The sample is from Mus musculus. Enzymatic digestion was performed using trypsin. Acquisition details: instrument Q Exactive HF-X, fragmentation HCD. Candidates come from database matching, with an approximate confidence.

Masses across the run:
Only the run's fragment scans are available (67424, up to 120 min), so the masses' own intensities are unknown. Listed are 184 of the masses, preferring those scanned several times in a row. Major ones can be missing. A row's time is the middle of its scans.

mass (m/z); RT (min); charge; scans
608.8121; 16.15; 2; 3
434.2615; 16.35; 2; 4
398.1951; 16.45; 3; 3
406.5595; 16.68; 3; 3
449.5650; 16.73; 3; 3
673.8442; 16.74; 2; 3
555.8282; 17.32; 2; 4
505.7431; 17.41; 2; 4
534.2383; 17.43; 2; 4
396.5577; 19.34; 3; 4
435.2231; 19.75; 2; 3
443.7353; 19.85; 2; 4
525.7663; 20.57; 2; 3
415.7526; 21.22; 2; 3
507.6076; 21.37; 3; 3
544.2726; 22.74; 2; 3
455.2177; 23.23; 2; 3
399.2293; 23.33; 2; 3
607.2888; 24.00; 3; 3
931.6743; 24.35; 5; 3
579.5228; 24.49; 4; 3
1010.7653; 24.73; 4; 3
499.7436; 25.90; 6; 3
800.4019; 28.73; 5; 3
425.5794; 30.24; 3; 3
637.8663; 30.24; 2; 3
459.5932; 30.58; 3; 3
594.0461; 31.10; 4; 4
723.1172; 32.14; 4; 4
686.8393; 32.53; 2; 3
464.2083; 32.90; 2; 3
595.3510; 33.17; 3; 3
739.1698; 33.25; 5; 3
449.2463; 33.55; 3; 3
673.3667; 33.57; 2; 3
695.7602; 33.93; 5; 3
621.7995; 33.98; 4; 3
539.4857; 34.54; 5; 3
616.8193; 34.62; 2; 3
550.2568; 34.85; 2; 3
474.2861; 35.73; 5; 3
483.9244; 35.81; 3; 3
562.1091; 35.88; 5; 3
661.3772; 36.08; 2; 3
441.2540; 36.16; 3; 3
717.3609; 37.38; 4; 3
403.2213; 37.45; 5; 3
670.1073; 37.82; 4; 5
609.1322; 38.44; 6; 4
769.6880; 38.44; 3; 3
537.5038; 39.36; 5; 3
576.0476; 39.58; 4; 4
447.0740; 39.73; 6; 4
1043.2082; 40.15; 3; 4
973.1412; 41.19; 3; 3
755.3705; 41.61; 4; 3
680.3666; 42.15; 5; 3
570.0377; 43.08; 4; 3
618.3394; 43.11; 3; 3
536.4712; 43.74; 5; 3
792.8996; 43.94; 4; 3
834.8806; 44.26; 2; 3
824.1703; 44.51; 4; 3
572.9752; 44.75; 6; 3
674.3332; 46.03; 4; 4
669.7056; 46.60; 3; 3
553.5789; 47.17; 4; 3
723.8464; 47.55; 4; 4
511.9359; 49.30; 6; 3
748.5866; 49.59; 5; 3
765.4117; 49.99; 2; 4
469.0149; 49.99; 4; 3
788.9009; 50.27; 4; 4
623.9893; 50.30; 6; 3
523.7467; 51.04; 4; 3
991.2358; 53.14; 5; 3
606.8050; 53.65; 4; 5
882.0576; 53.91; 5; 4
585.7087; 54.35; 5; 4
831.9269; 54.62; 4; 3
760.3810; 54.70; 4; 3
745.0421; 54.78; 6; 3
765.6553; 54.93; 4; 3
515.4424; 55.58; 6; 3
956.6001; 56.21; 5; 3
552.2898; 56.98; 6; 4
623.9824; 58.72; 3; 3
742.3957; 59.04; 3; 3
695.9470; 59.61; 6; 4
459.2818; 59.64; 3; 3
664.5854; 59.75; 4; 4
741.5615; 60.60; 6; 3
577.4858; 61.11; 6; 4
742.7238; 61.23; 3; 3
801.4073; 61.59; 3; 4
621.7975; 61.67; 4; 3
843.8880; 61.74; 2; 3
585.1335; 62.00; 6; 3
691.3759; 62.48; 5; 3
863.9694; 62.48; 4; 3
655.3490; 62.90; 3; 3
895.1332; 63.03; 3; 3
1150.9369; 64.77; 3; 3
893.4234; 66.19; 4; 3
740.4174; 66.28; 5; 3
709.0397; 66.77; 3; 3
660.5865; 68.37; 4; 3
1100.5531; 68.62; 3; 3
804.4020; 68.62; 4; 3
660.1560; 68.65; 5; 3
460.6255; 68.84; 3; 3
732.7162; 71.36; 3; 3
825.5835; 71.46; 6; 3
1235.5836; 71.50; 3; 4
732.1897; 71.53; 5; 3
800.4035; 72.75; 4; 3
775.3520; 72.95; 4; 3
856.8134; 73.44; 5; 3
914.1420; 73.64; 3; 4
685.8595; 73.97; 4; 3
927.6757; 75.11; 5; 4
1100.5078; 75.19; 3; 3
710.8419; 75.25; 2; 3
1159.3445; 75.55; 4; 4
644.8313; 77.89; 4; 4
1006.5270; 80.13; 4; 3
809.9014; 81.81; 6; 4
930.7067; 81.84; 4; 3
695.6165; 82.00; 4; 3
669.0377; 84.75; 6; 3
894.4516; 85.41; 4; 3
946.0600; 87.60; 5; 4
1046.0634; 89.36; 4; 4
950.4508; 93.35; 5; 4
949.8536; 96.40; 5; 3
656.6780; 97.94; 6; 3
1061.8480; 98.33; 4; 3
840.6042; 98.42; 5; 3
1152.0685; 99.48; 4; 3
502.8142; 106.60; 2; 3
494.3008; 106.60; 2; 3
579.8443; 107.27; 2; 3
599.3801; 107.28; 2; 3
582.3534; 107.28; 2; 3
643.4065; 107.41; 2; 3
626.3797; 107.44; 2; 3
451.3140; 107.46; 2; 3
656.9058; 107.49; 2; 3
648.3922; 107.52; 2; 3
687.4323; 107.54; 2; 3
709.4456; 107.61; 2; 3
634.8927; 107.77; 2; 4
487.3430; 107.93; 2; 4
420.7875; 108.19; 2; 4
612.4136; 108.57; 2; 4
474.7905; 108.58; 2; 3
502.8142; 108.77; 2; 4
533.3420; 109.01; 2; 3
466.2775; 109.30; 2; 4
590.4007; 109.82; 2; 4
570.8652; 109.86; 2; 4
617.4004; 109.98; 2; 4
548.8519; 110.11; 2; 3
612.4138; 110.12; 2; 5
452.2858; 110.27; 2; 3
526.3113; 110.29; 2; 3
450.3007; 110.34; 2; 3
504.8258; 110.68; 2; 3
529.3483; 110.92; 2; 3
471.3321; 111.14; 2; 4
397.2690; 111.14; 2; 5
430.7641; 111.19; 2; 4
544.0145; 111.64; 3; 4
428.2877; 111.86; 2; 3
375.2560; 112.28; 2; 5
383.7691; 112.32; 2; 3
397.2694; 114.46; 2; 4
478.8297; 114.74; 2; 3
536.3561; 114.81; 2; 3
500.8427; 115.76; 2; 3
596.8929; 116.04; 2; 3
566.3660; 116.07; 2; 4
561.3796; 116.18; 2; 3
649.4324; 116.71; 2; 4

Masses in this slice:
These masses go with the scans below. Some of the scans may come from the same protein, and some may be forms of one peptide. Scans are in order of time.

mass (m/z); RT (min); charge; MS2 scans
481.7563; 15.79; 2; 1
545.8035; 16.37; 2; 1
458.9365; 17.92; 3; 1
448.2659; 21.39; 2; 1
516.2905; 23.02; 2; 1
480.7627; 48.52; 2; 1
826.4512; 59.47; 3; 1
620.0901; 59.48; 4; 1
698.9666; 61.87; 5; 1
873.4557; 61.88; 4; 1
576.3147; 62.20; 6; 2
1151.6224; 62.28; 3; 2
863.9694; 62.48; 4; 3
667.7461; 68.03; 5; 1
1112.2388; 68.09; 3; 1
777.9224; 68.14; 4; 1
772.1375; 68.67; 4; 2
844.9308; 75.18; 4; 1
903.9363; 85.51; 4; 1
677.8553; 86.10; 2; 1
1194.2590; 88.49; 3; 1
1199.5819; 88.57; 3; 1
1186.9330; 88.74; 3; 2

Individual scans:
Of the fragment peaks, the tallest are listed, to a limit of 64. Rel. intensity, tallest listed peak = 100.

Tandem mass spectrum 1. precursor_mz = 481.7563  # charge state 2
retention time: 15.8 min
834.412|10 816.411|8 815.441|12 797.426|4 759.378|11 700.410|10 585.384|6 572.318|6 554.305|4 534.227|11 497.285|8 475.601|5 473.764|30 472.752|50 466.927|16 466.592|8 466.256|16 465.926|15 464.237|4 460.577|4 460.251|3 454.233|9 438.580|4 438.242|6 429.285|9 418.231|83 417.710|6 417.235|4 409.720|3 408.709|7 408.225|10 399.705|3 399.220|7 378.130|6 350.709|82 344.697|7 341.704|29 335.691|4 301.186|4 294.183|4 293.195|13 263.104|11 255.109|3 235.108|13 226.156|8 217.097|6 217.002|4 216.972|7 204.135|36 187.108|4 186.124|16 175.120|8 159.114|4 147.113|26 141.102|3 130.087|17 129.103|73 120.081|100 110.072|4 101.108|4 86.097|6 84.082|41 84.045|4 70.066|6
Ions assigned: 147.113 y1 +K; 204.135 y2 +G; 429.285 y4 +PK; 585.384 y5 +R; 293.195 y5^2; 700.410 y6 +D; 350.709 y6^2; 815.441 y7 +D; 408.225 y7^2; 263.104 b2 +FD; 378.130 b3 +D; 534.227 b4 +R; 759.378 b6 +PK; 816.411 b7 +G; 408.709 b7^2; 129.103 y1-H2O; 130.087 y1-NH3; 186.124 y2-H2O; 187.108 y2-NH3; 341.704 y6-H2O^2; 797.426 y7-H2O; 399.220 y7-H2O^2; 399.705 b7-H2O^2; 235.108 a2; 472.752 precursor-H2O^2; 226.156 internal PK; 497.285 internal DRPK; 70.066 imm(P); 84.082 imm(K-NH3); 101.108 imm(K); 120.081 imm(F)
Suggested sequence: FDDRPKGK
Assignment confidence: 99%

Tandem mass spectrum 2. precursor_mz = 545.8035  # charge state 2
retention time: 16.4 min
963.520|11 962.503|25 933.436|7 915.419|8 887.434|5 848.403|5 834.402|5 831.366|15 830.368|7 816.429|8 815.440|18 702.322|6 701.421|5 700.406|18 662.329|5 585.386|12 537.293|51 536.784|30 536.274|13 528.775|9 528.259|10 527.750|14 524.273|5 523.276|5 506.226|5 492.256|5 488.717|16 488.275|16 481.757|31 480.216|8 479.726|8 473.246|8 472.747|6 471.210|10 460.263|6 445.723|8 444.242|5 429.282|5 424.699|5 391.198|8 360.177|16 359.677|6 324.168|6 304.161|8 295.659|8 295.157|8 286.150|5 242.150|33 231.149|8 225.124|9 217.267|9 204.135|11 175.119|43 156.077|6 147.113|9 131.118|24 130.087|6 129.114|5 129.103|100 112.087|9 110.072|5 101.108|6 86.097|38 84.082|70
Against scan 1, the neutral mass is about 128.09 Da heavier. Recurring here: scan 1's y1, y2, y4, y5, y6 and y7. Moved by the same mass, divided by the ion's charge: that scan's b2 to 391.198 (b3 here), b3 to 506.226 (b4 here), b4 to 662.329 (b5 here), b7^2 to 472.747 (b8^2 here).
Ions assigned: 147.113 y1 +K; 204.135 y2 +G; 429.282 y4 +PK; 585.386 y5 +R; 700.406 y6 +D; 815.440 y7 +D; 962.503 y8 +F; 481.757 y8^2; 391.198 b3 +KFD; 506.226 b4 +D; 662.329 b5 +R; 444.242 b7^2 +PK; 472.747 b8^2 +G; 129.103 y1-H2O; 130.087 y1-NH3; 473.246 y8-NH3^2; 101.108 a1; 537.293 precursor-NH3^2; 84.082 imm(K-NH3); 112.087 imm(R-NH3); 129.114 imm(R)
Suggested sequence: KFDDRPKGK
Assignment confidence: 99%

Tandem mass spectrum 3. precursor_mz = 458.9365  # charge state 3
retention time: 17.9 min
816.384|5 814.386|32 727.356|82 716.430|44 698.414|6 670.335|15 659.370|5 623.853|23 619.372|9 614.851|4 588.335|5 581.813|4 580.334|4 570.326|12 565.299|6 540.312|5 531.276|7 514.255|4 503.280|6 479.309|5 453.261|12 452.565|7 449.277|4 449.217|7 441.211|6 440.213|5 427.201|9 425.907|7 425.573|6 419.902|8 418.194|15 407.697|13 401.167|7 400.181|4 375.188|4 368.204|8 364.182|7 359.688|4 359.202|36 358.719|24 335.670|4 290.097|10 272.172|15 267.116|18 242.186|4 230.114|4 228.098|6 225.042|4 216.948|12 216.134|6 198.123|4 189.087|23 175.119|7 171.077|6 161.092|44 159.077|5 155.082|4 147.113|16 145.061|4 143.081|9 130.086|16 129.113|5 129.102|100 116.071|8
Ions assigned: 147.113 y1 +K; 449.277 y4 +SSK; 619.372 y6 +GL; 716.430 y7 +P; 358.719 y7^2; 479.309 y9^2 +IK; 580.334 y11^2 +SD; 623.853 y12^2 +S; 216.134 b2 +KS; 418.194 b4 +SD; 531.276 b5 +I; 659.370 b6 +K; 614.851 b12^2; 129.102 y1-H2O; 130.086 y1-NH3; 698.414 y7-H2O; 198.123 b2-H2O; 143.081 b3-H2O^2; 400.181 b4-H2O; 401.167 b4-NH3; 514.255 b5-NH3; 503.280 a5; 453.261 precursor-NH3^3; 290.097 internal SSD; 570.326 internal PGLSSK
Suggested sequence: KSSDIKPGLSSKK
Assignment confidence: 99%

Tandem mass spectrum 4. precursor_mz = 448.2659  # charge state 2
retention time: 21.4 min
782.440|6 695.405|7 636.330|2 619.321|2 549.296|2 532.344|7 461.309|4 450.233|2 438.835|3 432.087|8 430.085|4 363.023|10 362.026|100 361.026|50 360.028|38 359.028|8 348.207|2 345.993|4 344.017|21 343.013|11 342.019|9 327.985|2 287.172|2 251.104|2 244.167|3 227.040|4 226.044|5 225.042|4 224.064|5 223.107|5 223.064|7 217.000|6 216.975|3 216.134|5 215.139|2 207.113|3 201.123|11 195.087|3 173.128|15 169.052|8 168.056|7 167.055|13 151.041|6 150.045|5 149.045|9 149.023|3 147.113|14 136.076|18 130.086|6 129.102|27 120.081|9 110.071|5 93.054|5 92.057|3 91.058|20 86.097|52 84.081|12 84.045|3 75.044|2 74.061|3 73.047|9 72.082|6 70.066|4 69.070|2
Ions assigned: 147.113 y1 +K; 461.309 y4 +SKV; 532.344 y5 +A; 695.405 y6 +Y; 348.207 y6^2; 782.440 y7 +S; 201.123 b2 +IS; 129.102 y1-H2O; 130.086 y1-NH3; 173.128 a2; 287.172 internal ASK; 450.233 internal YASK; 72.082 imm(V); 84.081 imm(K-NH3); 86.097 imm(L/I); 136.076 imm(Y)
Suggested sequence: ISYASKVK
Assignment confidence: 99%

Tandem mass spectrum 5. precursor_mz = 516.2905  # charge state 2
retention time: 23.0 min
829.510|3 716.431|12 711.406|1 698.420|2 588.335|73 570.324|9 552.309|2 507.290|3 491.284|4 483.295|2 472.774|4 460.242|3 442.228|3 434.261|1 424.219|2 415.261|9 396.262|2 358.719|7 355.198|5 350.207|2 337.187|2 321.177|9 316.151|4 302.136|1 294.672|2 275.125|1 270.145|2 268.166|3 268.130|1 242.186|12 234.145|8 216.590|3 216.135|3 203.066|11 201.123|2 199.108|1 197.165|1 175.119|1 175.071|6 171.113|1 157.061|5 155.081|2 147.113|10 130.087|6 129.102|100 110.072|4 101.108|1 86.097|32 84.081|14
Ions assigned: 147.113 y1 +K; 234.145 y2 +S; 321.177 y3 +S; 434.261 y4 +L; 491.284 y5 +G; 588.335 y6 +P; 294.672 y6^2; 716.431 y7 +K; 358.719 y7^2; 829.510 y8 +I; 415.261 y8^2; 472.774 y9^2 +D; 203.066 b2 +SD; 316.151 b3 +I; 711.406 b7; 129.102 y1-H2O; 130.087 y1-NH3; 216.135 y2-H2O; 570.324 y6-H2O; 698.420 y7-H2O; 350.207 y7-NH3^2; 175.071 a2; 507.290 precursor-H2O^2; 155.081 internal PG; 171.113 internal GL; 201.123 internal LS; 242.186 internal IK; 268.166 internal PGL; 355.198 internal PGLS; 396.262 internal IKPG; 442.228 internal PGLSS; 84.081 imm(K-NH3); 86.097 imm(L/I); 101.108 imm(K)
Suggested sequence: SDIKPGLSSK
Assignment confidence: 99%

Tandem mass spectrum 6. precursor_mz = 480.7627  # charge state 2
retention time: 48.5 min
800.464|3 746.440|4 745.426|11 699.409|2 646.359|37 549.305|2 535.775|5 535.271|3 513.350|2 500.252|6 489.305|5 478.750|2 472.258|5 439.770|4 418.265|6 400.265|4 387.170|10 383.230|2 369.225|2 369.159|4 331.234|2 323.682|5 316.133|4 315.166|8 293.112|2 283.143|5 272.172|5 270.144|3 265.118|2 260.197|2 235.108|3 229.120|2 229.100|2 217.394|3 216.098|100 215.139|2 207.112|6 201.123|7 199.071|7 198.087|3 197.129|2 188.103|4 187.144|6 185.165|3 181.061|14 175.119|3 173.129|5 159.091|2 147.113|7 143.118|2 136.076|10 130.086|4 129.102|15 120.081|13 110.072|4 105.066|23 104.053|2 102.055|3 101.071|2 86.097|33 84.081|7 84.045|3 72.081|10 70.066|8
Ions assigned: 147.113 y1 +K; 260.197 y2 +L; 331.234 y3 +A; 418.265 y4 +S; 549.305 y5 +M; 646.359 y6 +P; 323.682 y6^2; 745.426 y7 +V; 216.098 b2 +SQ; 315.166 b3 +V; 129.102 y1-H2O; 130.086 y1-NH3; 201.123 y4-NH3^2; 198.087 b2-H2O; 199.071 b2-NH3; 188.103 a2; 197.129 internal VP; 229.100 internal PM; 316.133 internal PMS; 387.170 internal PMSA; 500.252 internal PMSAL; 70.066 imm(P); 72.081 imm(V); 84.045 imm(Q-NH3); 84.081 imm(K-NH3); 86.097 imm(L/I); 101.071 imm(Q); 104.053 imm(M)
Suggested sequence: SQVPMSALK
Assignment confidence: 99%

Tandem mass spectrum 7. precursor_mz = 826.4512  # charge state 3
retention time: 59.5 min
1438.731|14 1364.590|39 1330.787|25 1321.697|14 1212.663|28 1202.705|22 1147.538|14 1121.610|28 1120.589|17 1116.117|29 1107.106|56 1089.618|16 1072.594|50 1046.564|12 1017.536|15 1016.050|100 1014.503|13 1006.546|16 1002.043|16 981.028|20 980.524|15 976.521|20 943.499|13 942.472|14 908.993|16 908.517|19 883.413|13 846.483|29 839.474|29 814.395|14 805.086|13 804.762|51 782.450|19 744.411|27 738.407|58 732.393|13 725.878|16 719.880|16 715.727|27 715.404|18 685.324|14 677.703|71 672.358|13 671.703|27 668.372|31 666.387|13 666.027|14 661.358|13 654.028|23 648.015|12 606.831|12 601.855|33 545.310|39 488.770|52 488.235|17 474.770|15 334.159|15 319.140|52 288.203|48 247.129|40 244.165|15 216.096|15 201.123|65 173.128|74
Ions assigned: 247.129 y2 +LD; 334.159 y3 +S; 1147.538 y12; 782.450 b7; 839.474 b8 +G; 976.521 b9 +H; 488.770 b9^2; 1089.618 b10 +I; 545.310 b10^2; 1202.705 b11 +L; 601.855 b11^2; 1330.787 b12 +K; 908.517 b17^2; 980.524 b19^2 +SG; 1016.050 b20^2 +A; 1072.594 b21^2 +L; 1116.117 b22^2 +S; 943.499 b18-NH3^2; 1107.106 b22-H2O^2; 216.096 internal SGA; 981.028 b19^2 13C
Suggested sequence: RTSPQVLGHILKPGTTESGALSLD
Assignment confidence: 90%

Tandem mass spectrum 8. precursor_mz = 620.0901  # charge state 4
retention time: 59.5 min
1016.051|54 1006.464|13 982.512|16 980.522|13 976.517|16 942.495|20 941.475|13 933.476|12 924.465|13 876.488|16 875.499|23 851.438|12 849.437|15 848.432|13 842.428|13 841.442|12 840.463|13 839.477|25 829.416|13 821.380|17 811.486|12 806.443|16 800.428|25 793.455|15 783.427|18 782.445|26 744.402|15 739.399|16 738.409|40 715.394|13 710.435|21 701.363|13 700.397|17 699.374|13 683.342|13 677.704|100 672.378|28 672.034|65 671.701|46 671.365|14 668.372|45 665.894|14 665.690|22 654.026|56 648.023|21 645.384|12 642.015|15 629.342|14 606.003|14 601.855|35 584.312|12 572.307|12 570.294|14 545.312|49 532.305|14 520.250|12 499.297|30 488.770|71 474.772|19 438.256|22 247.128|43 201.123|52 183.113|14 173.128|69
The same neutral mass as scan 7, at another charge and at about the same time. Shared peaks include scan 7's b8, b9, b9^2, b10^2, b11^2, b19^2, b20^2 and y2.
Ions assigned: 247.128 y2 +LD; 848.432 y17^2; 570.294 b5; 782.445 b7 +VL; 839.477 b8 +G; 976.517 b9 +H; 488.770 b9^2; 545.312 b10^2 +I; 601.855 b11^2 +L; 665.894 b12^2 +K; 793.455 b15^2 +PGT; 606.003 b17^3 +TE; 980.522 b19^2 +SG; 654.026 b19^3; 1016.051 b20^2 +A; 677.704 b20^3; 715.394 b21^3 +L; 744.402 b22^3 +S
Suggested sequence: RTSPQVLGHILKPGTTESGALSLD
Assignment confidence: 99%

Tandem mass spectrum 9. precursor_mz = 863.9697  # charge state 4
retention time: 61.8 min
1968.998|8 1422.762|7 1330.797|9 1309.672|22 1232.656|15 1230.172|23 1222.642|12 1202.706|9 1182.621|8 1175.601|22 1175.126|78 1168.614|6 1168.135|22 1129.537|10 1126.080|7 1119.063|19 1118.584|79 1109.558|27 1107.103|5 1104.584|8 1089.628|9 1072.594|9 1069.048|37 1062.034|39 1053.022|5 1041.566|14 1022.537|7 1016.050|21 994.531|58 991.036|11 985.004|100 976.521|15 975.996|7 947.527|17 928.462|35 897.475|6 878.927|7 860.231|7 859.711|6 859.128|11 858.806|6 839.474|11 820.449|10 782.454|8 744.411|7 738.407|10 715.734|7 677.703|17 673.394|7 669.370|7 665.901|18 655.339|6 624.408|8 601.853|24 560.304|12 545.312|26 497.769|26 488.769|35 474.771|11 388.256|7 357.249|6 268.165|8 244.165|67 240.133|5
Against scan 7, the neutral mass is about 975.52 Da heavier. Shared peaks include scan 7's b9^2, b10, b10^2, b11, b11^2, b12, b20^2 and b21^2. Shifted by that mass: scan 7's y2 to 1222.642 (y11 here), y3 to 1309.672 (y12 here).
Ions assigned: 388.256 y3 +LQK; 560.304 y5 +GD; 673.394 y6 +I; 897.475 y8 +SH; 994.531 y9 +P; 497.769 y9^2; 1109.558 y10 +D; 1222.642 y11 +L; 1309.672 y12 +S; 655.339 y12^2; 1422.762 y13 +L; 1968.998 y19; 985.004 y19^2; 1062.034 y21^2 +PG; 1126.080 y22^2 +K; 1182.621 y23^2 +L; 669.370 b6; 782.454 b7 +L; 839.474 b8 +G; 976.521 b9 +H; 488.769 b9^2; 1089.628 b10 +I; 545.312 b10^2; 1202.706 b11 +L; 601.853 b11^2; 1330.797 b12 +K; 665.901 b12^2; 1016.050 b20^2; 677.703 b20^3; 1072.594 b21^2 +L; 744.411 b22^3 +S; 1230.172 b24^2 +LD; 820.449 b24^3; 1022.537 b30^3; 975.996 y19-H2O^2; 1053.022 y21-H2O^2; 1107.103 b22-H2O^2; 859.711 precursor-NH3^4
Suggested sequence: RTSPQVLGHILKPGTTESGALSLDPSHIGDLQK
Assignment confidence: 99%

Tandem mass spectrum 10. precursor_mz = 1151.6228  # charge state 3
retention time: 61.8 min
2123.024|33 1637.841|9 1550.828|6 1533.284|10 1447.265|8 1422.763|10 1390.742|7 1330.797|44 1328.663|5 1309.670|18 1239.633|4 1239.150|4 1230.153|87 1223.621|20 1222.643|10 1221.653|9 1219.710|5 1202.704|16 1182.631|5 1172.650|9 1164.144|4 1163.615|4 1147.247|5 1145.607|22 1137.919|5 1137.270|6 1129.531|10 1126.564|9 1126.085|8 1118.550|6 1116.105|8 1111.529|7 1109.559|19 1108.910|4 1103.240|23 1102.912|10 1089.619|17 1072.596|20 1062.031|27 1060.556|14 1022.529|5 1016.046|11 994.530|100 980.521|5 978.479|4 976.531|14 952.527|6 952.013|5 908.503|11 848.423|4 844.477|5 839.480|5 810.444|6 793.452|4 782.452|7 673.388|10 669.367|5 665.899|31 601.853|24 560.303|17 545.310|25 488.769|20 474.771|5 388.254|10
Same neutral mass as scan 9, in a different charge state and at about the same time. Shared peaks include that scan's y9, y10, y11, y12, y13, y21^2, y22^2 and y23^2.
Ions assigned: 388.254 y3 +LQK; 560.303 y5 +GD; 673.388 y6 +I; 810.444 y7 +H; 994.530 y9 +PS; 1109.559 y10 +D; 1222.643 y11 +L; 1309.670 y12 +S; 1422.763 y13 +L; 1550.828 y15 +GA; 1637.841 y16 +S; 2123.024 y21; 1062.031 y21^2; 1126.085 y22^2 +K; 1182.631 y23^2 +L; 1239.150 y24^2 +I; 669.367 b6; 782.452 b7 +L; 839.480 b8 +G; 976.531 b9 +H; 488.769 b9^2; 1089.619 b10 +I; 545.310 b10^2; 1202.704 b11 +L; 601.853 b11^2; 1330.797 b12 +K; 665.899 b12^2; 793.452 b15^2 +PGT; 908.503 b17^2 +TE; 952.013 b18^2 +S; 980.521 b19^2 +G; 1016.046 b20^2 +A; 1072.596 b21^2 +L; 1116.105 b22^2 +S; 1172.650 b23^2 +L; 1230.153 b24^2 +D; 1390.742 b27^2 +PSH; 1447.265 b28^2 +I; 1533.284 b30^2 +GD; 1164.144 b23-NH3^2; 1221.653 b24-NH3^2; 1145.607 precursor-H2O^3
Suggested sequence: RTSPQVLGHILKPGTTESGALSLDPSHIGDLQK
Assignment confidence: 99%

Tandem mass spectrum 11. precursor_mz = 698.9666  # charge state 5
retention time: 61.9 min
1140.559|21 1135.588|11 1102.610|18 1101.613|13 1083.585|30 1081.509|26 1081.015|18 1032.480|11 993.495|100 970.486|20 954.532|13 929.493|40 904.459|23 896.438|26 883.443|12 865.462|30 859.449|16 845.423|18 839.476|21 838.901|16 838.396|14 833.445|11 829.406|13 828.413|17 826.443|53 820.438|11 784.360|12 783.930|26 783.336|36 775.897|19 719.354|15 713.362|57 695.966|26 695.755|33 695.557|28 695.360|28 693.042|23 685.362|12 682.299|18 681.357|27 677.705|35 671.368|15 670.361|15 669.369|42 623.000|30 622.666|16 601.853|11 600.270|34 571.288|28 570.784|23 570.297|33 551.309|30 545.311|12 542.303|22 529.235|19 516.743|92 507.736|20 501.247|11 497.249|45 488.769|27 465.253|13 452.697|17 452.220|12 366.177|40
Ions assigned: 1032.480 y9; 516.743 y9^2; 838.396 y16^2; 1081.015 y21^2; 570.297 b5; 669.369 b6 +V; 839.476 b8 +LG; 488.769 b9^2 +H; 545.311 b10^2 +I; 601.853 b11^2 +L; 677.705 b20^3; 820.438 b24^3; 507.736 y9-H2O^2; 829.406 y16-H2O^2; 542.303 a5; 695.360 precursor-H2O^5; 695.557 precursor-NH3^5; 695.755 precursor-NH3^5 13C; 838.901 y16^2 13C; 1081.509 y21^2 13C
Suggested sequence: RTSPQVLGHILKPGTTESGALSLDPSHIGDLQK with a potassium ion in place of a proton (+37.956 Da) (unlocalised)
Assignment confidence: 40%
Alternatives: something unlisted (60%)

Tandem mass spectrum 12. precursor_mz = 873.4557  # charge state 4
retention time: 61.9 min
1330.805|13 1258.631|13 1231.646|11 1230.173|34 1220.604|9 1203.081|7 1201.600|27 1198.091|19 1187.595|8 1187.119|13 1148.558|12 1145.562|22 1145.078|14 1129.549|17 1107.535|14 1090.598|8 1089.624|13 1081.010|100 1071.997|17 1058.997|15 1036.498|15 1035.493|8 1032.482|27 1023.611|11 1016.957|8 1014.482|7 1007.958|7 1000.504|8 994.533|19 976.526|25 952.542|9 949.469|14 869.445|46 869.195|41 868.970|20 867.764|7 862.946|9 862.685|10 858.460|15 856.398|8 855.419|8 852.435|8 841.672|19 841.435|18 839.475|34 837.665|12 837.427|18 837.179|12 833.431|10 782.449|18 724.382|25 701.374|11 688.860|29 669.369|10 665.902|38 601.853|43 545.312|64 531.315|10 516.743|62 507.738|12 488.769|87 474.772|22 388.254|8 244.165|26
Ions assigned: 388.254 y3 +LQK; 1032.482 y9; 516.743 y9^2; 1081.010 y21^2; 1145.078 y22^2 +K; 1201.600 y23^2 +L; 669.369 b6; 782.449 b7 +L; 839.475 b8 +G; 976.526 b9 +H; 488.769 b9^2; 1089.624 b10 +I; 545.312 b10^2; 601.853 b11^2 +L; 1330.805 b12 +K; 665.902 b12^2; 1230.173 b24^2; 1014.482 y9-H2O; 507.738 y9-H2O^2; 1071.997 y21-H2O^2; 868.970 precursor-H2O^4; 869.195 precursor-NH3^4; 869.445 precursor-NH3^4 13C
Suggested sequence: RTSPQVLGHILKPGTTESGALSLDPSHIGDLQK and a potassium ion in place of a proton (+37.956 Da), position not fixed by the fragments
Assignment confidence: 40%
Alternatives: something unlisted (60%)

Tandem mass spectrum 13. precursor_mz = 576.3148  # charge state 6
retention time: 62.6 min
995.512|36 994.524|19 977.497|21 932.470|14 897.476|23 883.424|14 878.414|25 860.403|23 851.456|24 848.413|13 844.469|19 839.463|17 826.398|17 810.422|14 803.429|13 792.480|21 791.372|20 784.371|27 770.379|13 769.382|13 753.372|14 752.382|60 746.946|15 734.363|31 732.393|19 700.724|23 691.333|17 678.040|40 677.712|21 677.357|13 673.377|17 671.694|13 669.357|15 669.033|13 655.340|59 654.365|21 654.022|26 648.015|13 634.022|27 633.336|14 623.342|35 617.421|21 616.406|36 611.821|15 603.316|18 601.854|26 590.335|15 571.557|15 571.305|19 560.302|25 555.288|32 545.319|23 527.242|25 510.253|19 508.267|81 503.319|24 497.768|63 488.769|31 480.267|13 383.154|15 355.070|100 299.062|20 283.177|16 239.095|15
Same neutral mass as scan 10, at another charge. Shared peaks include that scan's b6, b8, b9^2, b10^2, b11^2, y5, y6 and y9.
Ions assigned: 560.302 y5; 673.377 y6 +I; 897.476 y8 +SH; 994.524 y9 +P; 497.768 y9^2; 555.288 y10^2 +D; 611.821 y11^2 +L; 655.340 y12^2 +S; 669.357 b6; 839.463 b8 +LG; 488.769 b9^2 +H; 545.319 b10^2 +I; 601.854 b11^2 +L; 654.022 b19^3; 677.712 b20^3 +A; 977.497 y9-NH3; 603.316 y11-NH3^2; 810.422 y16-H2O^2; 283.177 internal KPG
Suggested sequence: RTSPQVLGHILKPGTTESGALSLDPSHIGDLQK
Assignment confidence: 90%

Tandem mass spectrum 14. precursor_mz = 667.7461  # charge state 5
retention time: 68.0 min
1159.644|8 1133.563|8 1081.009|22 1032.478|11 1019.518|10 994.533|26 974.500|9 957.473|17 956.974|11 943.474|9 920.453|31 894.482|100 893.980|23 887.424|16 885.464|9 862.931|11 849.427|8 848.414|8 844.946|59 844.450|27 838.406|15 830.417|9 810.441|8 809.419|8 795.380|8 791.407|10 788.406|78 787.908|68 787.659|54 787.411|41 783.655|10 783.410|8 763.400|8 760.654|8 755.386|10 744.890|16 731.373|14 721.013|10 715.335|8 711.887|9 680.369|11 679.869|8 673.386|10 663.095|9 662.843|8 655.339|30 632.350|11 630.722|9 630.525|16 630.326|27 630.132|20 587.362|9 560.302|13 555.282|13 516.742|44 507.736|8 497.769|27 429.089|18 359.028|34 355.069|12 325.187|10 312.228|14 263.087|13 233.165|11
Ions assigned: 560.302 y5; 673.386 y6 +I; 810.441 y7 +H; 994.533 y9 +PS; 497.769 y9^2; 555.282 y10^2 +D; 655.339 y12^2 +SL; 711.887 y13^2 +L; 1032.478 y20^2; 1081.009 y21^2 +P; 721.013 y21^3; 974.500 y28^3; 630.132 y30^5 +PQ; 849.427 b16^2; 956.974 b19^2 +SGA; 957.473 b19^2 13C
Suggested sequence: TSPQVLGHILKPGTTESGALSLDPSHIGDLQK plus a potassium ion in place of a proton (+37.956 Da), site not determined
Assignment confidence: 40%
Alternatives: something unlisted (60%)

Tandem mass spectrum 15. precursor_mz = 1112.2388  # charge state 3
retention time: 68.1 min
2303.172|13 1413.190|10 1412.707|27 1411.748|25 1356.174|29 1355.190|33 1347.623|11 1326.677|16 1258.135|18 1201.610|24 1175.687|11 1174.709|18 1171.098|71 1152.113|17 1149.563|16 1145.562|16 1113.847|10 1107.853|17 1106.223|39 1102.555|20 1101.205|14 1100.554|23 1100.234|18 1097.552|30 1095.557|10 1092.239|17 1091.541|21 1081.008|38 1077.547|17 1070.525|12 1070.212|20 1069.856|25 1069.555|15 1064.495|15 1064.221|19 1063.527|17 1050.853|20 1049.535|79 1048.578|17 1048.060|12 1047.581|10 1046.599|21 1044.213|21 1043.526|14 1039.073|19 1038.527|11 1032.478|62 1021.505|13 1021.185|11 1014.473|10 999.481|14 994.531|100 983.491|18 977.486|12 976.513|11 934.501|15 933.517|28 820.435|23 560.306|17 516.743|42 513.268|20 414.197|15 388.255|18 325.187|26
Ions assigned: 388.255 y3 +LQK; 560.306 y5 +GD; 994.531 y9; 1347.623 y12 +SLD[Cation:K]; 1032.478 y20^2; 1081.008 y21^2 +P; 1201.610 y23^2 +LK; 1258.135 y24^2 +I; 1326.677 y25^2 +H; 1355.190 y26^2 +G; 1411.748 y27^2 +L; 414.197 b4; 513.268 b5 +V; 820.435 b8 +LGH; 933.517 b9 +I; 1046.599 b10 +L; 1174.709 b11 +K; 1171.098 b23^2; 976.513 y9-H2O; 1106.223 precursor-H2O^3; 325.187 internal PQV
Suggested sequence: TSPQVLGHILKPGTTESGALSLDPSHIGDLQK + a potassium ion in place of a proton (+37.956 Da) (site open)
Assignment confidence: 40%
Alternatives: something unlisted (60%)

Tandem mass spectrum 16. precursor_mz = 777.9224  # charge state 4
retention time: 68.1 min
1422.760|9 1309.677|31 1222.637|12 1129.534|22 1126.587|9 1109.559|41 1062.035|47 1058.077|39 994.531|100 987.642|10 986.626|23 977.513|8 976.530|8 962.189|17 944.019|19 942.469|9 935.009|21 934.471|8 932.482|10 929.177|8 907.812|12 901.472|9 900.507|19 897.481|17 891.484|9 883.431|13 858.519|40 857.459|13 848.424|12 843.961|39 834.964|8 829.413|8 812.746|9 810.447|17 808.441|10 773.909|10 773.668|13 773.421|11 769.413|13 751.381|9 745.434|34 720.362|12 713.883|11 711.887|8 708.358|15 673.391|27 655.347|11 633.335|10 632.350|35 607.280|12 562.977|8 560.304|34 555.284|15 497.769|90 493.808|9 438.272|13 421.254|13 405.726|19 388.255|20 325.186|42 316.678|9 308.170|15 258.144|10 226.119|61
Against scan 13, the neutral mass is about 344.18 Da lighter. Shared peaks include that scan's y5, y6, y8, y9, y9^2, y10^2 and y12^2. Shifted by that mass, divided by the ion's charge: scan 13's b9^2 to 316.678 (b6^2 here), b20^3 to 562.977 (b17^3 here).
Ions assigned: 388.255 y3 +LQK; 560.304 y5 +GD; 673.391 y6 +I; 810.447 y7 +H; 405.726 y7^2; 897.481 y8 +S; 994.531 y9 +P; 497.769 y9^2; 1109.559 y10 +D; 555.284 y10^2; 1222.637 y11 +L; 1309.677 y12 +S; 655.347 y12^2; 1422.760 y13 +L; 711.887 y13^2; 934.471 y18^2; 1062.035 y21^2 +PGT; 708.358 y21^3; 226.119 b2 +PQ; 325.186 b3 +V; 438.272 b4 +L; 632.350 b6 +GH; 316.678 b6^2; 745.434 b7 +I; 858.519 b8 +L; 493.808 b9^2 +K; 808.441 b16^2; 843.961 b17^2 +A; 562.977 b17^3; 900.507 b18^2 +L; 944.019 b19^2 +S; 1058.077 b21^2 +LD; 907.812 b27^3; 258.144 y2-NH3; 976.530 y9-H2O; 977.513 y9-NH3; 308.170 b6-NH3^2; 421.254 b8-NH3^2; 834.964 b17-H2O^2; 935.009 b19-H2O^2; 773.421 precursor-H2O^4; 773.668 precursor-NH3^4; 607.280 internal PSHIGD
Suggested sequence: PQVLGHILKPGTTESGALSLDPSHIGDLQK
Assignment confidence: 99%

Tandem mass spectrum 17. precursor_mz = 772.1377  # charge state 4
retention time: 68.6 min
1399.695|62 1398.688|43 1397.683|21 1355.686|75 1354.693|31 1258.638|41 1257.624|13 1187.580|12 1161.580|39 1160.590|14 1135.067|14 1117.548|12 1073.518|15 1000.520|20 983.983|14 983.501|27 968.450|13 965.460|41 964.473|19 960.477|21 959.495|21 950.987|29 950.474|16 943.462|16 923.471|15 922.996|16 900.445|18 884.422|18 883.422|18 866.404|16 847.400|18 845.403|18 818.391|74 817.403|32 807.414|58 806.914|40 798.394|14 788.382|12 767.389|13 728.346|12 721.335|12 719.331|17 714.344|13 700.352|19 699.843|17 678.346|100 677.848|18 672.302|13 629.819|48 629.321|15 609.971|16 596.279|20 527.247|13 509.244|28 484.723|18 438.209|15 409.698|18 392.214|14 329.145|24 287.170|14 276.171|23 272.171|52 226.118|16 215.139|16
Ions assigned: 392.214 y4; 721.335 y7 +VDN[Deamidated]; 818.391 y8 +P; 409.698 y8^2; 965.460 y9 +F; 1161.580 y11 +PV; 1258.638 y12 +P; 629.819 y12^2; 1355.686 y13 +P; 678.346 y13^2; 922.996 y17^2; 983.501 y28^3; 438.209 b5; 509.244 b6 +A; 596.279 b7 +S; 968.450 b10 +KED; 484.723 b10^2; 728.346 b14^2; 609.971 b17^3 +FKP; 287.170 y3-H2O; 806.914 y15-H2O^2; 807.414 y15-NH3^2; 215.139 internal TL; 276.171 internal FK
Suggested sequence: HASAAASKEDSWTLFKPPPVFPVDN[Deamidated]SSAK
Assignment confidence: 95%

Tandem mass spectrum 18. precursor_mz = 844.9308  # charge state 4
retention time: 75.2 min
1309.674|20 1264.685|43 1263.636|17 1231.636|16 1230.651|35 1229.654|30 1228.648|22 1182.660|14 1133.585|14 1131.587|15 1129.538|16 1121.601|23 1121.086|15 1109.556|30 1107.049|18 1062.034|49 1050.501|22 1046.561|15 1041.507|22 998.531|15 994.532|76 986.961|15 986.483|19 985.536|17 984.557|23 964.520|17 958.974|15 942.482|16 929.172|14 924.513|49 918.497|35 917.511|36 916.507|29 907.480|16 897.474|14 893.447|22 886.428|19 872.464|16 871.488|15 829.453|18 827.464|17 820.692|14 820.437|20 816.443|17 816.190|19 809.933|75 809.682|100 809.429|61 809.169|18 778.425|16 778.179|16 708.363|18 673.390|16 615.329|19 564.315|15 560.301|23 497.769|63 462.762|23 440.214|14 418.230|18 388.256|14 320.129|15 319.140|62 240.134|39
Compared with scan 13, the neutral mass is about 76.15 Da lighter. Recurring here: that scan's y5, y6, y8, y9 and y9^2.
Ions assigned: 388.256 y3 +LQK; 560.301 y5 +GD; 673.390 y6 +I; 897.474 y8 +SH; 994.532 y9 +P; 497.769 y9^2; 1109.556 y10 +D; 1309.674 y12 +SL; 1062.034 y21^2; 708.363 y21^3; 1230.651 y24-NH3^2; 985.536 b20-H3PO4^2; 1231.636 b24-H2O^2; 820.437 precursor-H3PO4^4; 820.692 precursor-H3PO4^4 13C
Suggested sequence: TS[Phospho]PQVLGHILKPGTTESGALSLDPSHIGDLQK
Assignment confidence: 80%
Alternatives: something unlisted (20%)

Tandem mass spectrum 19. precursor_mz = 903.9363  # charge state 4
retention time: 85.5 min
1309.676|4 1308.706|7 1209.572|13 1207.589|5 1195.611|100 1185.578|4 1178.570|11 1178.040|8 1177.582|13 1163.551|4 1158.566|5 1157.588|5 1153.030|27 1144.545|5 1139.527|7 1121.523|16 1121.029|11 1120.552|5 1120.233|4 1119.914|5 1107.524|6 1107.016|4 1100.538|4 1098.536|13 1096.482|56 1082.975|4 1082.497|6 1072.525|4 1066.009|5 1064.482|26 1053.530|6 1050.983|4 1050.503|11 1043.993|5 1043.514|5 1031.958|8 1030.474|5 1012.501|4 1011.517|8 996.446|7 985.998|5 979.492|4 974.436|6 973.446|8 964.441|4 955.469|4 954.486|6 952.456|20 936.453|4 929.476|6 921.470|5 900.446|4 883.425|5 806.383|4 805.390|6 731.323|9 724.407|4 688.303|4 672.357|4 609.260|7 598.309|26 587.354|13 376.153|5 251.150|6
Ions assigned: 587.354 y5; 724.407 y6 +H; 954.486 y8 +TE; 1011.517 y9 +G; 1098.536 y10 +S; 1195.611 y11 +P; 598.309 y11^2; 1308.706 y12 +I; 1072.525 y20^2; 1158.566 y22^2 +AT; 921.470 y26^3; 376.153 b3 +VM[Oxidation]E; 1177.582 y11-H2O; 1178.570 y11-NH3; 609.260 internal PSGTEH
Suggested sequence: VM[Oxidation]EVTFQGEYPATLVSQGAEIIPSGTEHPVFPK plus a potassium ion in place of a proton (+37.956 Da), site not determined
Assignment confidence: 40%
Alternatives: something unlisted (60%)

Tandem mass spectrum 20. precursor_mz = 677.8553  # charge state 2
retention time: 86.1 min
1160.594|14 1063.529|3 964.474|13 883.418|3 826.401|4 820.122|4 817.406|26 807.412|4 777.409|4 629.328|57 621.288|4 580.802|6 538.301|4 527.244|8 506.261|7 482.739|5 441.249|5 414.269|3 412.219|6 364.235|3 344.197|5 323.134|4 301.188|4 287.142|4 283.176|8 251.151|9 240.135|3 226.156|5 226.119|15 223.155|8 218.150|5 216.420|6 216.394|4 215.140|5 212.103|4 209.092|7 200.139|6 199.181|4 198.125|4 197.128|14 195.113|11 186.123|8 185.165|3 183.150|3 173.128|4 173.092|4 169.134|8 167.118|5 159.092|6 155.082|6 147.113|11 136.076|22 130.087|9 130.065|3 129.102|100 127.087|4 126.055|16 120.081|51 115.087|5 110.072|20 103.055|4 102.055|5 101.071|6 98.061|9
Ions assigned: 147.113 y1 +K; 218.150 y2 +A; 506.261 y5 +NSS; 621.288 y6 +D; 817.406 y8 +PV; 964.474 y9 +F; 482.739 y9^2; 1160.594 y11 +PV; 580.802 y11^2; 629.328 y12^2 +P; 195.113 b2 +PP; 538.301 b5 +PVF; 129.102 y1-H2O; 130.087 y1-NH3; 200.139 y2-H2O; 167.118 a2; 344.197 internal PVF; 441.249 internal PPVF; 120.081 imm(F)
Suggested sequence: PPPVFPVDNSSAK
Assignment confidence: 99%

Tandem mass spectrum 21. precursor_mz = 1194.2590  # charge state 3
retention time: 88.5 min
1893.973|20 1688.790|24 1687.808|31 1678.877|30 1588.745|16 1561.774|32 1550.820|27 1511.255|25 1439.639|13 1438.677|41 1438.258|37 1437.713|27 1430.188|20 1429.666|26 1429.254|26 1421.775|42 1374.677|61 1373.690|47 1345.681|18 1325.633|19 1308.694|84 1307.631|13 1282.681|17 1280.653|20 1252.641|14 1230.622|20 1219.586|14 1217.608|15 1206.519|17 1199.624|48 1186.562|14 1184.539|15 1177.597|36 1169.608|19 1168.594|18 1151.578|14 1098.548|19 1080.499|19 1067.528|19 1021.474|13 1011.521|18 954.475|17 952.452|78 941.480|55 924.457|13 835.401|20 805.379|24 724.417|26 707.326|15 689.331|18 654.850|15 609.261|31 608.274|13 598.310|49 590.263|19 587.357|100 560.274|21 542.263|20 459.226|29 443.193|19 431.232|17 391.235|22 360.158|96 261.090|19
Ions assigned: none
Suggested sequence: unidentified

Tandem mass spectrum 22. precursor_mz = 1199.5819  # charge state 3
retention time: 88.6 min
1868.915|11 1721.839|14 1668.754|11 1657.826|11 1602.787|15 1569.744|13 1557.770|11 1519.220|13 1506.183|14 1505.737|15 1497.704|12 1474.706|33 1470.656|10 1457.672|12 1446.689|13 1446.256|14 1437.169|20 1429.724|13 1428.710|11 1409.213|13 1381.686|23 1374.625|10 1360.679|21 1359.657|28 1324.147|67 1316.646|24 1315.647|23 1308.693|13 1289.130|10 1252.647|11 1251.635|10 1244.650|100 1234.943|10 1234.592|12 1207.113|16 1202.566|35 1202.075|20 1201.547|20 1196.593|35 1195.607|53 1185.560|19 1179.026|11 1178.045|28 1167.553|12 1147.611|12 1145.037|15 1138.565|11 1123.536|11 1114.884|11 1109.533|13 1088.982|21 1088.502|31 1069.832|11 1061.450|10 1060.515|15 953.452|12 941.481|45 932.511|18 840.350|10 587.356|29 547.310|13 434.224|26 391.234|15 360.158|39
Ions assigned: 391.234 y3 +FPK; 587.356 y5 +PV; 1195.607 y11; 1308.693 y12 +I; 1207.113 y23^2; 1381.686 y26^2 +GEY; 1519.220 y28^2 +FQ; 1569.744 y29^2 +T; 360.158 b3 +VME; 1437.169 y27-NH3^2; 1668.754 b31-NH3^2
Suggested sequence: VMEVTFQGEYPATLVSQGAEIIPSGTEHPVFPK + a calcium ion in place of two protons (+37.947 Da) (site open)
Assignment confidence: 40%
Alternatives: something unlisted (60%)

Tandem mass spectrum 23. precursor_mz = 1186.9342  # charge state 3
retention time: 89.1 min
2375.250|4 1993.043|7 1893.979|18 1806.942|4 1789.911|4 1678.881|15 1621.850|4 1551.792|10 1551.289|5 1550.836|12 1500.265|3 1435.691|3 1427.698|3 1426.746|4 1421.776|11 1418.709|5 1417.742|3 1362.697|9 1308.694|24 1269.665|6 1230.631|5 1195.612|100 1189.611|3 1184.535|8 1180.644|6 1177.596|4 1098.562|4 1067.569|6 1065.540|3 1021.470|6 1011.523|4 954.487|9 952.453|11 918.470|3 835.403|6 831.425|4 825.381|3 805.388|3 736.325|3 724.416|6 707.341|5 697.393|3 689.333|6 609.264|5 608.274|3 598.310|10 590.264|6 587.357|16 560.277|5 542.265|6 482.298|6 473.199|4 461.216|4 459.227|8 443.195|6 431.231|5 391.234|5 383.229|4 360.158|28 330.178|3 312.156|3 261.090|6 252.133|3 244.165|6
Ions assigned: 244.165 y2 +PK; 391.234 y3 +F; 587.357 y5 +PV; 724.416 y6 +H; 1011.523 y9 +GTE; 1098.562 y10 +S; 1195.612 y11 +P; 598.310 y11^2; 1308.694 y12 +I; 1421.776 y13 +I; 1550.836 y14 +E; 1621.850 y15 +A; 1678.881 y16 +G; 1806.942 y17 +Q; 1893.979 y18 +S; 1993.043 y19 +V; 2375.250 y23; 1269.665 y24^2 +Y; 1362.697 y26^2 +GE; 1500.265 y28^2 +FQ; 360.158 b3 +VME; 459.227 b4 +V; 560.277 b5 +T; 707.341 b6 +F; 835.403 b7 +Q; 1021.470 b9 +GE; 1184.535 b10 +Y; 1177.596 y11-H2O; 831.425 y16-NH3^2; 1789.911 y17-NH3; 542.265 b5-H2O; 689.333 b6-H2O; 431.231 a4; 261.090 internal ME; 383.229 internal PATL; 482.298 internal PATLV; 609.264 internal PSGTEH
Suggested sequence: VMEVTFQGEYPATLVSQGAEIIPSGTEHPVFPK
Assignment confidence: 99%

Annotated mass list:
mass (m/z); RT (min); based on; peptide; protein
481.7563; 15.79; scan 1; FDDRPKGK; Nufip2
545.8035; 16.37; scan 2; KFDDRPKGK; Nufip2
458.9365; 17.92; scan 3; KSSDIKPGLSSKK; Nufip2
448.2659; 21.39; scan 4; ISYASKVK; Nufip2
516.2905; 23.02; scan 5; SDIKPGLSSK; Nufip2
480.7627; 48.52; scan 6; SQVPMSALK; Nufip2
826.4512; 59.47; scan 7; RTSPQVLGHILKPGTTESGALSLD; Nufip2
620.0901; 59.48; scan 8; RTSPQVLGHILKPGTTESGALSLD; Nufip2
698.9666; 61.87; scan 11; RTSPQVLGHILKPGTTESGALSLDPSHIGDLQK and a potassium ion in place of a proton (+37.956 Da), position not fixed by the fragments (only a guess); Nufip2, if the peptide is right
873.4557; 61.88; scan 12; RTSPQVLGHILKPGTTESGALSLDPSHIGDLQK, carrying a potassium ion in place of a proton (+37.956 Da) at an undetermined site (only a guess); Nufip2, if the peptide is right
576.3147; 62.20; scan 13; RTSPQVLGHILKPGTTESGALSLDPSHIGDLQK; Nufip2
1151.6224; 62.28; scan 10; RTSPQVLGHILKPGTTESGALSLDPSHIGDLQK; Nufip2
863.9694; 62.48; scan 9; RTSPQVLGHILKPGTTESGALSLDPSHIGDLQK; Nufip2
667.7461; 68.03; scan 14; TSPQVLGHILKPGTTESGALSLDPSHIGDLQK and a potassium ion in place of a proton (+37.956 Da), position not fixed by the fragments (only a guess); Nufip2, if the peptide is right
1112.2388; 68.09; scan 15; TSPQVLGHILKPGTTESGALSLDPSHIGDLQK plus a potassium ion in place of a proton (+37.956 Da), site not determined (only a guess); Nufip2, if the peptide is right
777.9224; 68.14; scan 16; PQVLGHILKPGTTESGALSLDPSHIGDLQK; Nufip2
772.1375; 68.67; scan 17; HASAAASKEDSWTLFKPPPVFPVDN[Deamidated]SSAK; Nufip2
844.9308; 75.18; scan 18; TS[Phospho]PQVLGHILKPGTTESGALSLDPSHIGDLQK (uncertain); Nufip2, if the peptide is right
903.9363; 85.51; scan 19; VM[Oxidation]EVTFQGEYPATLVSQGAEIIPSGTEHPVFPK, carrying a potassium ion in place of a proton (+37.956 Da) at an undetermined site (only a guess); Nufip2, if the peptide is right
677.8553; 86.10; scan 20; PPPVFPVDNSSAK; Nufip2
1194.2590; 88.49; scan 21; unknown; -
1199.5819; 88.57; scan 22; VMEVTFQGEYPATLVSQGAEIIPSGTEHPVFPK and a calcium ion in place of two protons (+37.947 Da), position not fixed by the fragments (only a guess); Nufip2, if the peptide is right
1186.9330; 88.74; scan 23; VMEVTFQGEYPATLVSQGAEIIPSGTEHPVFPK; Nufip2

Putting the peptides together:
- Scans 1, 2, 3, 4, 5, 6, 7, 8, 9, 10, 13, 16, 17, 20 and 23: 12 peptides of FMR1-interacting protein NUFIP2 (Nufip2, Q5F2E7). These scans cover residues 302-351, 356-363, 398-406, 529-561 and 568-600 of its 692 residues. Scans 11, 12, 14, 15, 18, 19 and 22 may belong here too.